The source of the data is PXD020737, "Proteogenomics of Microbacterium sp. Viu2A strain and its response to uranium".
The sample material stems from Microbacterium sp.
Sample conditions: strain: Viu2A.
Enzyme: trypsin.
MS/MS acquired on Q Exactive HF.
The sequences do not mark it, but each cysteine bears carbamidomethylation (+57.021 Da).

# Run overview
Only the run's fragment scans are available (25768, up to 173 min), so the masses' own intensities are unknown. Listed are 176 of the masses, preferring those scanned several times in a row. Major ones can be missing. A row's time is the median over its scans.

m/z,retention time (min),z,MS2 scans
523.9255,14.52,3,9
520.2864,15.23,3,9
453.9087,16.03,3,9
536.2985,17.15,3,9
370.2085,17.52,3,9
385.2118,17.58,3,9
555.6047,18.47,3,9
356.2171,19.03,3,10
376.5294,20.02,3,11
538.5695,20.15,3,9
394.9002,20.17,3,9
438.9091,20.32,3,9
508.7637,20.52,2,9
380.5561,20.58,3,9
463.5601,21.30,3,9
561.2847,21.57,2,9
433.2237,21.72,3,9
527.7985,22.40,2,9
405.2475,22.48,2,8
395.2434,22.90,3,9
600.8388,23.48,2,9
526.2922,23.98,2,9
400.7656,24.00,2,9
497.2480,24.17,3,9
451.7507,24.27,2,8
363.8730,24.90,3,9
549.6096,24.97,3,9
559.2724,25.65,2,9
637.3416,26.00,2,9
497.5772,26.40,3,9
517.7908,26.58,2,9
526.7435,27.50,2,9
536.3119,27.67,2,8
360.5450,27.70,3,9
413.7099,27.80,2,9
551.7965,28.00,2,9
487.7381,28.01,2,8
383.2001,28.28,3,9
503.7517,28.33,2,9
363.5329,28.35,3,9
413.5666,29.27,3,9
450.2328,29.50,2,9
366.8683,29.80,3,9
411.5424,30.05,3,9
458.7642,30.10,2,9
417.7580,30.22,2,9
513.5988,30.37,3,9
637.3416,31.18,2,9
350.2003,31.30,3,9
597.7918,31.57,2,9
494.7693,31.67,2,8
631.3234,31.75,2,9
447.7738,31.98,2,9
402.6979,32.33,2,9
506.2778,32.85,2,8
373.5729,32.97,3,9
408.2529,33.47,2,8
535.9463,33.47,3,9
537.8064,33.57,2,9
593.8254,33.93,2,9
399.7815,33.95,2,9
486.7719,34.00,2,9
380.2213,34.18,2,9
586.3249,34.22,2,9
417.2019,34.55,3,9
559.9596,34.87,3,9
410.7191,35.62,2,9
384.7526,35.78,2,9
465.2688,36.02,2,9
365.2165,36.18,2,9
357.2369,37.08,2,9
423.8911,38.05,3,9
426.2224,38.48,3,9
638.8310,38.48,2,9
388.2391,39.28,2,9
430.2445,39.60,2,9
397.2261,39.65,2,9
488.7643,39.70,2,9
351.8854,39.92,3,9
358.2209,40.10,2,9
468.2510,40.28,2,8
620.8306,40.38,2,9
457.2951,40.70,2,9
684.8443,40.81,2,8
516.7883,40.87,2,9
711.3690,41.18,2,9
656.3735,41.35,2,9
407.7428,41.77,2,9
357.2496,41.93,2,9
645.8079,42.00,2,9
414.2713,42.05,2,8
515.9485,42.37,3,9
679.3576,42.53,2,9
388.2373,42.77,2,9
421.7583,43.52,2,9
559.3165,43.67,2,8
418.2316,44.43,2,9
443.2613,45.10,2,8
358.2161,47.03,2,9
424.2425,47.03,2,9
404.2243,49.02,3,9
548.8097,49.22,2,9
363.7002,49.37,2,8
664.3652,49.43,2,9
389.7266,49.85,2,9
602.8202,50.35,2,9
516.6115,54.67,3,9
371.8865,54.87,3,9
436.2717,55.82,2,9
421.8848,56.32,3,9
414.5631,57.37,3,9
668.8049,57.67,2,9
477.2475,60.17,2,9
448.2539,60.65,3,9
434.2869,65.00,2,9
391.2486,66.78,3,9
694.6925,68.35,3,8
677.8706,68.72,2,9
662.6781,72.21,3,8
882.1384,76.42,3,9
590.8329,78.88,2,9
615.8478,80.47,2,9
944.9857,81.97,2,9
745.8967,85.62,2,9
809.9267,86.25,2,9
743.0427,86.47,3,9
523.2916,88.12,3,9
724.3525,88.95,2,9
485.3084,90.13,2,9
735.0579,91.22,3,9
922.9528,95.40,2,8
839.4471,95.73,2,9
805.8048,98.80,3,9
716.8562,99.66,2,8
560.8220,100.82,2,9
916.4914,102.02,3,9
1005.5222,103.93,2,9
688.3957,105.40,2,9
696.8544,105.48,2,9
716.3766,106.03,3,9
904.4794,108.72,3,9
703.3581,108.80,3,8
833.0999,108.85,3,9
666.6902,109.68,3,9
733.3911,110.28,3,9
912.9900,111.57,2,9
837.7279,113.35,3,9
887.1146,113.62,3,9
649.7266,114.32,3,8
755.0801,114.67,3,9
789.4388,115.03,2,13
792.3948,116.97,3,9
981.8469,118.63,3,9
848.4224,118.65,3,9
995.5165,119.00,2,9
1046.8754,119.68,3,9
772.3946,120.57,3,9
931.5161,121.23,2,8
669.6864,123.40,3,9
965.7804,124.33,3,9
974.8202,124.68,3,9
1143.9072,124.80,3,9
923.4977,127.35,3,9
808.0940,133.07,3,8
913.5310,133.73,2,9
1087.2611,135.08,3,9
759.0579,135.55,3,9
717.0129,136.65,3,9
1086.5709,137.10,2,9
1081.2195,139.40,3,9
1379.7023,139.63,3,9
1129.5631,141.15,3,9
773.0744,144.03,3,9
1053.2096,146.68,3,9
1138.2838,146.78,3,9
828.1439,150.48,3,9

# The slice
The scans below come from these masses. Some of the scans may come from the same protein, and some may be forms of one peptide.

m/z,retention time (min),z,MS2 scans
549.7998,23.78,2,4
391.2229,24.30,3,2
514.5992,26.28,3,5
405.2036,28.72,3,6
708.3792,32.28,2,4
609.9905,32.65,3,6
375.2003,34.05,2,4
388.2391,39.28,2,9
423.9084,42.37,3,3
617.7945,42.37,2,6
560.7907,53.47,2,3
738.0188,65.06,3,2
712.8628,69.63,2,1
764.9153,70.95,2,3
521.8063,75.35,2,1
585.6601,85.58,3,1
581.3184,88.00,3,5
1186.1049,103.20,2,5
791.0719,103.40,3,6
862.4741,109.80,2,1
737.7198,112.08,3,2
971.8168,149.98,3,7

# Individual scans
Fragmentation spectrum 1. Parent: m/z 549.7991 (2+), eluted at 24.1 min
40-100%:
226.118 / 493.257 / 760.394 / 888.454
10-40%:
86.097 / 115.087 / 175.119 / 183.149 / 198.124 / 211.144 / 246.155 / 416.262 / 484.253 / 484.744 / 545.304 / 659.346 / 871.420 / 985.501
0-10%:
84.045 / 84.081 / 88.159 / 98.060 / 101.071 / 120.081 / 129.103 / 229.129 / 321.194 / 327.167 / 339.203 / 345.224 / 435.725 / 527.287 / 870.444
Best hit: IPQTNEAVAR [firm, 99%]
Protein: Uncharacterized protein (NMQ05_11275, A0ACD4B225, Microbacterium maritypicum)
Annotated peaks: y9++ = 493.257 | y7 = 760.394 | y8 = 888.454 | int. PQ = 226.118 | y6 = 659.346 | imm(L/I) = 86.097 | y9 = 985.501 | a2 = 183.149 | y9-NH3++ = 484.744 | y9-H2O++ = 484.253 | int. PQ-CO = 198.124 | y4 = 416.262 | b2 = 211.144 | y2 = 246.155 | y5 = 545.304 | y8-NH3 = 871.420 | y1 = 175.119 | y8-H2O++ = 435.725 | imm(Q) = 101.071 | y3 = 345.224 | int. PQT = 327.167 | imm(E-H2O) = 84.045 | y8-H2O = 870.444 | b3 = 339.203 | b3-H2O = 321.194 | y2-NH3 = 229.129

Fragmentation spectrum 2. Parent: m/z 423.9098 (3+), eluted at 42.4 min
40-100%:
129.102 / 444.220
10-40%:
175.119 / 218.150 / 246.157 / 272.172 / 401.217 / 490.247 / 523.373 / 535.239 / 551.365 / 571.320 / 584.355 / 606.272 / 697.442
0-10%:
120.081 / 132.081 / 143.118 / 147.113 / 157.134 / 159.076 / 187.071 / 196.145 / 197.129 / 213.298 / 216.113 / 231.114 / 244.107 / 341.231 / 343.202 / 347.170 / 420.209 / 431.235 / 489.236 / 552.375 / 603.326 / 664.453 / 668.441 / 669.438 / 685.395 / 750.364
Best hit: ALRPLLADSDAK [firm, 99%]
Protein: Glycerol-3-phosphate dehydrogenase [NAD(P)+] (gpsA, A0AAJ5SL08, Microbacterium maritypicum)
Annotated peaks: y1-H2O = 129.102 | b5 = 551.365 | y2 = 218.150 | y6 = 606.272 | y5 = 535.239 | a5 = 523.373 | a2 = 157.134 | y4 = 420.209 | b6 = 664.453 | b3 = 341.231 | y1 = 147.113

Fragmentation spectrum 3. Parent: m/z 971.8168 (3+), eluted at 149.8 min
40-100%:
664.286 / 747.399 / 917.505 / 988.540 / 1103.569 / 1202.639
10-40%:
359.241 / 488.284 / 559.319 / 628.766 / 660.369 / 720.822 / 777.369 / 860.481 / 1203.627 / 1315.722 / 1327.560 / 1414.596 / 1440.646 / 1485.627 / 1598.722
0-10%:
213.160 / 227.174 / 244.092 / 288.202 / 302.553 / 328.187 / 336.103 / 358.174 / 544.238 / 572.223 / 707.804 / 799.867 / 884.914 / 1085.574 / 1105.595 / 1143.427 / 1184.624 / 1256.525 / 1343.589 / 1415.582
Best hit: no reliable match

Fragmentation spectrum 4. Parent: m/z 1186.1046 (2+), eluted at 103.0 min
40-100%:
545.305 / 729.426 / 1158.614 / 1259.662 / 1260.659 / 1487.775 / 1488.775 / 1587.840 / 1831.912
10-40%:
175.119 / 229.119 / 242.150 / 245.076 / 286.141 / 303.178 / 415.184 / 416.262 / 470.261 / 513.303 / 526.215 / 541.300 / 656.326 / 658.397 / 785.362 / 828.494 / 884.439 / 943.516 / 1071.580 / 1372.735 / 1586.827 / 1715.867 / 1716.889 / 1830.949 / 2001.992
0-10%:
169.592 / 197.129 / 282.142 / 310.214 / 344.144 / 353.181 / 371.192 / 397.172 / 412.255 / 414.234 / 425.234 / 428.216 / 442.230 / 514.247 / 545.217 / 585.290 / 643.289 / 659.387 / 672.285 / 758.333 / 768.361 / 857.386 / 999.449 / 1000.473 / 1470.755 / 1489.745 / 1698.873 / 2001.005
Best hit: AAVEGLDEVDLTSQDVAIEIQR [firm, 99%]
Protein: DNA starvation/stationary phase protection protein (NMQ05_09340, A0ACD4B1F5, Microbacterium maritypicum)
Annotated peaks: y13 13C = 1488.775 | y4 = 545.305 | y11 13C = 1260.659 | y13 = 1487.775 | y11 = 1259.662 | y10 = 1158.614 | y6 = 729.426 | y14 13C = 1587.840 | y3 = 416.262 | y12 = 1372.735 | b8 = 785.362 | y7 = 828.494 | y2 = 303.178 | int. EGLD = 415.184 | y14 = 1586.827 | y5 = 658.397 | b3 = 242.150 | y9 = 1071.580 | b6 = 541.300 | y8 = 943.516 | y1 = 175.119 | b9 = 884.439 | b7 = 656.326 | int. VE = 229.119 | y15 = 1715.867 | int. VEG = 286.141 | a6 = 513.303 | int. DE = 245.076 | b4-H2O = 353.181 | b5 = 428.216 | y13-NH3 = 1470.755 | b4 = 371.192 | int. DEV = 344.144 | y18 = 2001.005 | y15-NH3 = 1698.873

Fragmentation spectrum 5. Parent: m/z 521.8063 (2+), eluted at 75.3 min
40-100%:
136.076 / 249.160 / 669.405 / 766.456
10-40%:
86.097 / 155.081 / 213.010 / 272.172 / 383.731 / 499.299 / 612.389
Best hit: YLPGINLPR [firm, 99%]
Protein: Glycerol-3-phosphate dehydrogenase [NAD(P)+] (gpsA, A0AAJ5SL08, Microbacterium maritypicum)
Annotated peaks: y7 = 766.456 | imm(Y) = 136.076 | a2 = 249.160 | y6 = 669.405 | y7++ = 383.731 | y4 = 499.299 | imm(L/I) = 86.097 | int. PG = 155.081 | y5 = 612.389 | y2 = 272.172

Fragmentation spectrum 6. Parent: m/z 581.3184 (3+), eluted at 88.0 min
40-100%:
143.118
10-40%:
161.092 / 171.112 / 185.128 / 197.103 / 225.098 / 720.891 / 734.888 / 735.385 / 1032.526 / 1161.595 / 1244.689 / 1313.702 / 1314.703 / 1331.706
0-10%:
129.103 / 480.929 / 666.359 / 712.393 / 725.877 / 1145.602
Best hit: GLEKDRWFLVSHIAA [firm, 99%]
Protein: DNA starvation/stationary phase protection protein (NMQ05_09340, A0ACD4B1F5, Microbacterium maritypicum)
Annotated peaks: a2 = 143.118 | y2 = 161.092 | b2 = 171.112 | b11 = 1331.706 | int. IA = 185.128 | int. SH-CO = 197.103 | y11 = 1314.703 | b12++ = 734.888 | b10 = 1244.689 | b8 = 1032.526 | int. SH = 225.098 | b11-H2O = 1313.702 | b12-H2O++ = 725.877 | b11++ = 666.359 | b9 = 1145.602

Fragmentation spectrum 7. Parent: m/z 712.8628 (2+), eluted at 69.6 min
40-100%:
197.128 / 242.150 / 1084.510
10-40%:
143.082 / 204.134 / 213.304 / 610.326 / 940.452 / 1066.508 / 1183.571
Best hit: AAVVGSGSWGTTFGK [good, 90%]
Protein: Glycerol-3-phosphate dehydrogenase [NAD(P)+] (gpsA, A0AAJ5SL08, Microbacterium maritypicum)
Annotated peaks: b3 = 242.150 | y11 = 1084.510 | y12 = 1183.571 | b2 = 143.082 | y9 = 940.452 | y11-H2O = 1066.508 | y6 = 610.326 | y2 = 204.134

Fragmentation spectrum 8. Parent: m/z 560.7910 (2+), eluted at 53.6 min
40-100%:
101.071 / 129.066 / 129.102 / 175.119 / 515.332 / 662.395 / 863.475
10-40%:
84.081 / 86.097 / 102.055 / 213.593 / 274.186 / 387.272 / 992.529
Best hit: GAESNFQLVR [firm, 99%]
Protein: Methionine aminopeptidase (map_1, A0A4Y4B157, Microbacterium maritypicum)
Annotated peaks: b2 = 129.066 | y1 = 175.119 | a2 = 101.071 | y5 = 662.395 | y7 = 863.475 | y4 = 515.332 | y3 = 387.272 | y8 = 992.529 | imm(E) = 102.055 | imm(L/I) = 86.097 | y2 = 274.186

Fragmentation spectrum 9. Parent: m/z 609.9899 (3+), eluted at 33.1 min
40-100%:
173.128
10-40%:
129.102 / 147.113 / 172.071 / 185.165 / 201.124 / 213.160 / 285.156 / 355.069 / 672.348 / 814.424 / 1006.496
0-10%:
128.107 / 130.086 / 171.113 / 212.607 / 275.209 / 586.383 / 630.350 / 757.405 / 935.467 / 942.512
Best hit: SLNGIDEENNRPTLKK [good, 90%]
Protein: 30S ribosomal protein S9 (rpsI, A0ACD4B938, Microbacterium maritypicum)
Annotated peaks: a2 = 173.128 | y1-H2O = 129.102 | b2 = 201.124 | y14++ = 814.424 | y1 = 147.113 | int. NG = 172.071 | y11++ = 672.348 | int. LNG = 285.156 | y13++ = 757.405 | y1-NH3 = 130.086 | y2 = 275.209 | int. GI = 171.113 | y5 = 586.383

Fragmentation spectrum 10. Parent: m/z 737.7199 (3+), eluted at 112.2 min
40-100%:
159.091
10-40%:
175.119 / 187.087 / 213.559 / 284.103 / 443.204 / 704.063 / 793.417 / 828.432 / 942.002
Best hit: AAWNIANWENVAQRLEVAR [tentative, 60%]
Protein: Superoxide dismutase (NMQ05_07460, A0ACD4B9N3, Microbacterium maritypicum), if the peptide is right
Annotated peaks: imm(W) = 159.091 | y14++ = 828.432 | y1 = 175.119 | y16++ = 942.002 | b4 = 443.204

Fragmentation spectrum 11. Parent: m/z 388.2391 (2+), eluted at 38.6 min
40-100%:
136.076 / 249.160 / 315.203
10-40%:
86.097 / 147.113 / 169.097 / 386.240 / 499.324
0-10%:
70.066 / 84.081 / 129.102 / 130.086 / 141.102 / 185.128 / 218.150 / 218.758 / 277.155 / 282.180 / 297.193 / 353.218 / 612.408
Best hit: YILAPAK [firm, 99%]
Protein: 50S ribosomal protein L2 (rplB, A0ACD4B3S3, Microbacterium maritypicum)
Annotated peaks: imm(Y) = 136.076 | y3 = 315.203 | a2 = 249.160 | imm(L/I) = 86.097 | y5 = 499.324 | y4 = 386.240 | y1 = 147.113 | int. AP = 169.097 | b2 = 277.155 | y1-H2O = 129.102 | y2 = 218.150 | imm(K-NH3) = 84.081 | imm(P) = 70.066 | y1-NH3 = 130.086 | int. AP-CO = 141.102 | int. LAP = 282.180 | y3-H2O = 297.193 | y6 = 612.408 | int. LAPA = 353.218 | int. LA = 185.128

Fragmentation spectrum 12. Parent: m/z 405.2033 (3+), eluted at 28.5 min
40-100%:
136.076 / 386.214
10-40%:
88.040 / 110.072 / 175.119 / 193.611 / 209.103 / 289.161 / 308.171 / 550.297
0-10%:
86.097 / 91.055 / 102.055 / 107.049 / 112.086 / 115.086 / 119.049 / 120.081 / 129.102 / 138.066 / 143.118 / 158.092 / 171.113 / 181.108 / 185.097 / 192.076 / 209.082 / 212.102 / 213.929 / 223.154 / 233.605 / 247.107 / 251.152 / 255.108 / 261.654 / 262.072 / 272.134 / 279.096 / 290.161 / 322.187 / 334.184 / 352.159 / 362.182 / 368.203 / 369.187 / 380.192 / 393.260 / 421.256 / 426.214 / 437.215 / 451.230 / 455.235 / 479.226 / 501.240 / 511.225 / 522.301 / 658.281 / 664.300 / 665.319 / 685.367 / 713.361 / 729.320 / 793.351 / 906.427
Best hit: VAHIEYDPNR [firm, 99%]
Protein: 50S ribosomal protein L2 (rplB, A0ACD4B3S3, Microbacterium maritypicum)
Annotated peaks: y3 = 386.214 | imm(Y) = 136.076 | b3 = 308.171 | y1 = 175.119 | b5 = 550.297 | imm(H) = 110.072 | int. AH = 209.103 | y2 = 289.161 | y3++ = 193.611 | imm(D) = 88.040 | int. AHI = 322.187 | b4 = 421.256 | y3-NH3 = 369.187 | imm(L/I) = 86.097 | y2-NH3 = 272.134 | int. AHIE = 451.230 | int. HI = 251.152 | y4 = 501.240 | int. PN = 212.102 | int. HI-CO = 223.154 | y7 = 906.427 | imm(E) = 102.055 | b6 = 713.361 | int. YD = 279.096 | a2 = 143.118 | y3-H2O = 368.203 | a5 = 522.301 | y5 = 664.300 | a4 = 393.260 | int. HIE = 380.192 | b3-H2O = 290.161 | int. HIE-H2O = 362.182 | y1-NH3 = 158.092 | int. AH-CO = 181.108 | b2 = 171.113 | y6 = 793.351 | y3-NH3++ = 185.097 | imm(R-NH3) = 112.086 | a6 = 685.367

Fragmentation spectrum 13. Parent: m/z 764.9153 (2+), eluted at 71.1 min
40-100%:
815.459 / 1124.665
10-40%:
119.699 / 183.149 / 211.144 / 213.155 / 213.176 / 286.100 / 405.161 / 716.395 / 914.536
Best hit: TSDTPLVVVENVQK [good, 90%]
Protein: ABC-type polar-amino-acid transporter (gluA, A0A4Y4B3Q7, Microbacterium maritypicum)
Annotated peaks: y10 = 1124.665 | y7 = 815.459 | y6 = 716.395 | y8 = 914.536 | int. PL = 211.144 | b4 = 405.161 | int. PL-CO = 183.149 | b3-H2O = 286.100

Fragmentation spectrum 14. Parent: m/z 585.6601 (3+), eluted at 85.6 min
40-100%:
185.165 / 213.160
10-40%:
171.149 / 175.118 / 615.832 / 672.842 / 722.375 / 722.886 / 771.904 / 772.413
Best hit: LVVVDLEIEDDRIAR [good, 90%]
Protein: Biotin/lipoate A/B protein ligase family protein (PWF71_15000, A0AAJ5VAB9, Microbacterium maritypicum)
Annotated peaks: a2 = 185.165 | b2 = 213.160 | y13++ 13C = 772.413 | y13++ = 771.904 | y1 = 175.118 | y12++ = 722.375 | y11++ = 672.842

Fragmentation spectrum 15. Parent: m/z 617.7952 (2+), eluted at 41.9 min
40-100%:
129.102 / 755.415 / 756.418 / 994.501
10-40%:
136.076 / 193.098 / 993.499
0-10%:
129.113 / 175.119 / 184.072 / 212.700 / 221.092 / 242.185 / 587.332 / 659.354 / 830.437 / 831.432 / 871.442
Best hit: none found

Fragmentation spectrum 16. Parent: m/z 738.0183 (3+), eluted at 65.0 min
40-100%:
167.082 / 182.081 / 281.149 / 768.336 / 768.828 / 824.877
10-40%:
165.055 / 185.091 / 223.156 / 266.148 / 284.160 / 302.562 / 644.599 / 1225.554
Best hit: GPDTEEKPHDETAQLPSVVY [tentative, 60%]
Protein: Cytochrome ubiquinol oxidase subunit I (cydA, A0A4Y4B8E0, Microbacterium maritypicum), if the peptide is right
Annotated peaks: y2 = 281.149 | y1 = 182.081 | b14++ = 768.336 | b15++ = 824.877 | int. PS-H2O = 167.082 | int. PS = 185.091 | int. PSV = 284.160 | int. PSV-H2O = 266.148

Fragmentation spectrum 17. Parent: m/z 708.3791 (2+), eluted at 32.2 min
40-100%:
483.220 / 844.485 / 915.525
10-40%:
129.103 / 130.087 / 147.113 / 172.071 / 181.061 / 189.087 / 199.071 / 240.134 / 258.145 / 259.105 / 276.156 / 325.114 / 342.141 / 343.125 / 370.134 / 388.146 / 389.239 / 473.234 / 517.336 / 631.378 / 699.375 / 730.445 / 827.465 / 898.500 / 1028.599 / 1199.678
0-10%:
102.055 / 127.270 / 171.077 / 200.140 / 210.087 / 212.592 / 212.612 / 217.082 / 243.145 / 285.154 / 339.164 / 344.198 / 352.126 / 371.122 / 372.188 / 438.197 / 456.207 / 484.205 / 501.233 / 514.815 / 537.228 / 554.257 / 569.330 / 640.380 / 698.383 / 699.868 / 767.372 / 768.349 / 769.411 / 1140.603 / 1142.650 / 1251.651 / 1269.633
Best hit: ESGNLANVNKLEK [firm, 99%]
Protein: Superoxide dismutase (NMQ05_07460, A0ACD4B9N3, Microbacterium maritypicum)
Annotated peaks: y8 = 915.525 | y7 = 844.485 | b5-H2O = 483.220 | b4-H2O = 370.134 | y1 = 147.113 | y9 = 1028.599 | y5 = 631.378 | int. GN = 172.071 | y2-H2O = 258.145 | y3 = 389.239 | y6 = 730.445 | y2 = 276.156 | y8-NH3 = 898.500 | y1-H2O = 129.103 | p-H2O++ = 699.375 | y1-NH3 = 130.087 | b2-H2O = 199.071 | y4 = 517.336 | b4 = 388.146 | y11 = 1199.678 | int. SGN = 259.105 | a2 = 189.087 | y7-NH3 = 827.465 | a5 = 473.234 | int. NK = 243.145 | b12 = 1269.633 | y10 = 1142.650 | int. GNL = 285.154 | b6-H2O = 554.257 | b8-NH3 = 768.349 | b5-NH3 = 484.205 | p-NH3++ = 699.868 | b11 = 1140.603 | b8-H2O = 767.372 | b4-NH3 = 371.122 | b5 = 501.233 | int. SGNL = 372.188 | a1 = 102.055 | b2 = 217.082 | b12-H2O = 1251.651 | y9++ = 514.815

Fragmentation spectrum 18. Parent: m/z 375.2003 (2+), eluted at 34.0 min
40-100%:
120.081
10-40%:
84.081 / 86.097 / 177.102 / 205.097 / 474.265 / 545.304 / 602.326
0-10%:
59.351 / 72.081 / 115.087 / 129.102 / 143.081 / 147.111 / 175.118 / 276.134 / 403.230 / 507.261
Best hit: FGAALRD [fair, 80%]
Protein: Phenylalanine--tRNA ligase beta subunit (pheT, A0AAD3X3G0, Microbacterium maritypicum), if the peptide is right
Annotated peaks: imm(F) = 120.081 | y6 = 602.326 | b2 = 205.097 | imm(L/I) = 86.097 | y5 = 545.304 | y4 = 474.265 | a2 = 177.102 | y3 = 403.230 | int. AA-CO = 115.087 | int. AA = 143.081 | b3 = 276.134

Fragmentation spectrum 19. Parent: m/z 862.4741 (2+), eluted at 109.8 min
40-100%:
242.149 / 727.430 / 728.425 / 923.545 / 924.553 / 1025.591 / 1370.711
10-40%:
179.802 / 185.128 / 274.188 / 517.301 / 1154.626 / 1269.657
Best hit: ALGLTDETPVPLGWVR [good, 90%]
Protein: UDP-N-acetylenolpyruvoylglucosamine reductase (murB, A0AAD3X5M5, Microbacterium maritypicum)
Annotated peaks: y8 = 923.545 | y6 = 727.430 | b3 = 242.149 | b2 = 185.128 | y2 = 274.188

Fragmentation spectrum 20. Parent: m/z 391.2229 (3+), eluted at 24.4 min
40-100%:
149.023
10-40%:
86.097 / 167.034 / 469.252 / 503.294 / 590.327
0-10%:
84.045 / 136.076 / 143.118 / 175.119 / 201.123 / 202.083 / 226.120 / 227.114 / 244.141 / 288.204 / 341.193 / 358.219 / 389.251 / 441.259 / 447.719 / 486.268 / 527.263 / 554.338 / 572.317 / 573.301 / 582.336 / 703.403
Best hit: SRPQISNTIR [firm, 99%]
Protein: Chromosome partitioning protein ParB (parB, A0A4Y4B4S4, Microbacterium maritypicum)
Annotated peaks: imm(L/I) = 86.097 | b4 = 469.252 | y5 = 590.327 | y4 = 503.294 | y1 = 175.119 | b2-NH3 = 227.114 | y3 = 389.251 | imm(Q-NH3) = 84.045 | a5 = 554.338 | b2 = 244.141 | b5 = 582.336 | y5-NH3 = 573.301 | a4 = 441.259 | y2 = 288.204 | int. IS = 201.123 | y4-NH3 = 486.268 | int. SN = 202.083 | y5-H2O = 572.317 | int. PQ = 226.120 | b3 = 341.193

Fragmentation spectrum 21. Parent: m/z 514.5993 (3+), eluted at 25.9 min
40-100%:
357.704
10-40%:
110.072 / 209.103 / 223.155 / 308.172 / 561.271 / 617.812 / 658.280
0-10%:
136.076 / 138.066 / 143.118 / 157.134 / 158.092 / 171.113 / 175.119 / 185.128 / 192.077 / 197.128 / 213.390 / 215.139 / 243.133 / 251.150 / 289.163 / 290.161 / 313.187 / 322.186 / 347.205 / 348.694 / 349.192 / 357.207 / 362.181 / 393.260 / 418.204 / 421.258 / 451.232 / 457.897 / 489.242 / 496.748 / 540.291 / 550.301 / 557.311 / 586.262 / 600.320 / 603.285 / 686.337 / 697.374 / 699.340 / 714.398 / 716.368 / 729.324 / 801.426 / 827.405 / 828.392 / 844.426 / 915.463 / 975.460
Relative to scan 12, this peptide measures about 328.19 Da heavier. The peaks in common include scan 12's b2, b3, b4, b5 and y1. Moved by the same mass, divided by the ion's charge: scan 12's y3 to 714.398 (y6 here), y3++ to 357.704 (y6++ here).
Best hit: VAHIEYDPNRTAR [firm, 99%]
Protein: 50S ribosomal protein L2 (rplB, A0ACD4B3S3, Microbacterium maritypicum)
Annotated peaks: y6++ = 357.704 | imm(H) = 110.072 | b3 = 308.172 | y10++ = 617.812 | y9++ = 561.271 | int. HI-CO = 223.155 | int. AH = 209.103 | int. HI = 251.150 | y1 = 175.119 | y6-NH3++ = 349.192 | y11+++ = 457.897 | a2 = 143.118 | y11++ = 686.337 | b7 = 828.392 | b4 = 421.258 | int. IE = 243.133 | y6 = 714.398 | y6-NH3 = 697.374 | y8++ = 496.748 | b3-H2O = 290.161 | b5 = 550.301 | b2 = 171.113 | y5-NH3 = 600.320 | int. AHI = 322.186 | int. IE-CO = 215.139 | imm(Y) = 136.076 | y6-H2O++ = 348.694 | a4 = 393.260 | y1-NH3 = 158.092 | y3 = 347.205 | int. AHIE = 451.232 | y8-NH3 = 975.460 | int. PNRTA = 540.291

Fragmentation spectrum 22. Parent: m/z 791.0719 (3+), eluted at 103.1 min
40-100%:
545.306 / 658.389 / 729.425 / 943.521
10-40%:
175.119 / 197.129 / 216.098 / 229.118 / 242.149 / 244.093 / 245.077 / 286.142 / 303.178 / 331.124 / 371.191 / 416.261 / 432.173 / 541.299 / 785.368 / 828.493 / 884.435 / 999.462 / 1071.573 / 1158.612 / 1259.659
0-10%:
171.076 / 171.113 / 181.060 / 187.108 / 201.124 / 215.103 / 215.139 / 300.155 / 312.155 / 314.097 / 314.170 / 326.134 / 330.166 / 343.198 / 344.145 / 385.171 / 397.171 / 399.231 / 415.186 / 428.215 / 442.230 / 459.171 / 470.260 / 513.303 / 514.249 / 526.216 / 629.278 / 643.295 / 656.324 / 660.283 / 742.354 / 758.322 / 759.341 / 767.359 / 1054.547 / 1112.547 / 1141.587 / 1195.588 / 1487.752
The same neutral mass as scan 4, in a different charge state and at about the same time. Shared peaks include scan 4's y4, y5, y6, y7, y8, y9, y10 and y11.
Best hit: AAVEGLDEVDLTSQDVAIEIQR [firm, 99%]
Protein: DNA starvation/stationary phase protection protein (NMQ05_09340, A0ACD4B1F5, Microbacterium maritypicum)
Annotated peaks: y6 = 729.425 | y4 = 545.306 | y5 = 658.389 | y8 = 943.521 | y7 = 828.493 | y3 = 416.261 | y10 = 1158.612 | int. SQD = 331.124 | b3 = 242.149 | y1 = 175.119 | y9 = 1071.573 | b10 = 999.462 | int. VE = 229.118 | y11 = 1259.659 | int. TSQD = 432.173 | y2 = 303.178 | int. LT-H2O = 197.129 | b9 = 884.435 | b4 = 371.191 | b8 = 785.368 | int. QD = 244.093 | int. SQ = 216.098 | b6 = 541.299 | int. DE = 245.077 | int. VE-CO = 201.124 | int. EGLD = 415.186 | y9-NH3 = 1054.547 | b11 = 1112.547 | b5 = 428.215 | int. DEV = 344.145 | int. DEVD = 459.171 | a6 = 513.303 | b7 = 656.324 | int. AV = 171.113 | int. AVE = 300.155 | int. DEV-H2O = 326.134 | int. VD = 215.103 | a4 = 343.198 | y3-NH3 = 399.231 | int. VD-CO = 187.108 | int. LT = 215.139 | int. DLT-H2O = 312.155 | int. DLT = 330.166 | y10-NH3 = 1141.587 | b8-H2O = 767.359 | b12-H2O = 1195.588 | int. AIE = 314.170

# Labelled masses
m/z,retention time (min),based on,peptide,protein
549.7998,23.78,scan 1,IPQTNEAVAR,Uncharacterized protein (A0ACD4B225)
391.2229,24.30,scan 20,SRPQISNTIR,parB
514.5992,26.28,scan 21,VAHIEYDPNRTAR,rplB
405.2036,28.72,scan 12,VAHIEYDPNR,rplB
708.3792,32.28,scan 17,ESGNLANVNKLEK,Superoxide dismutase (A0ACD4B9N3)
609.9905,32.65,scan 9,SLNGIDEENNRPTLKK,rpsI
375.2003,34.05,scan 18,FGAALRD (uncertain),"pheT, if the peptide is right"
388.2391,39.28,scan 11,YILAPAK,rplB
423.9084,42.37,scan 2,ALRPLLADSDAK,gpsA
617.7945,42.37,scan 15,unlabelled,-
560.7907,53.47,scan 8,GAESNFQLVR,Methionine aminopeptidase (A0A4Y4B157)
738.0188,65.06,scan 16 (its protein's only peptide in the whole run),GPDTEEKPHDETAQLPSVVY (uncertain),"cydA, if the peptide is right (rests on one peptide)"
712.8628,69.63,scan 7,AAVVGSGSWGTTFGK,gpsA
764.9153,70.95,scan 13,TSDTPLVVVENVQK,gluA
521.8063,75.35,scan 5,YLPGINLPR,gpsA
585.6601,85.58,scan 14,LVVVDLEIEDDRIAR,Biotin/lipoate A/B protein ligase family protein (A0AAJ5VAB9)
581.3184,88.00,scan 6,GLEKDRWFLVSHIAA,DNA starvation/stationary phase protection protein (A0ACD4B1F5)
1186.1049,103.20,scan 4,AAVEGLDEVDLTSQDVAIEIQR,DNA starvation/stationary phase protection protein (A0ACD4B1F5)
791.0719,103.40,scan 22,AAVEGLDEVDLTSQDVAIEIQR,DNA starvation/stationary phase protection protein (A0ACD4B1F5)
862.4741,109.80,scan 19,ALGLTDETPVPLGWVR,murB
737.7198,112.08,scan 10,AAWNIANWENVAQRLEVAR (uncertain),"Superoxide dismutase (A0ACD4B9N3), if the peptide is right"
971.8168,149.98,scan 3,unlabelled,-

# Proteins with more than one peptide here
- Scans 2, 5 and 7: 3 peptides of Glycerol-3-phosphate dehydrogenase [NAD(P)+] (gpsA, A0AAJ5SL08, Microbacterium maritypicum). These scans cover residues 13-27, 58-66 and 99-110 of its 377 residues.
- Scans 4, 6 and 22: 2 peptides of DNA starvation/stationary phase protection protein (NMQ05_09340, A0ACD4B1F5, Microbacterium maritypicum). These scans cover residues 125-161 of its 161 residues.
- Scans 11, 12 and 21: 3 peptides of 50S ribosomal protein L2 (rplB, A0ACD4B3S3, Microbacterium maritypicum). These scans cover residues 79-91 and 104-110 of its 279 residues.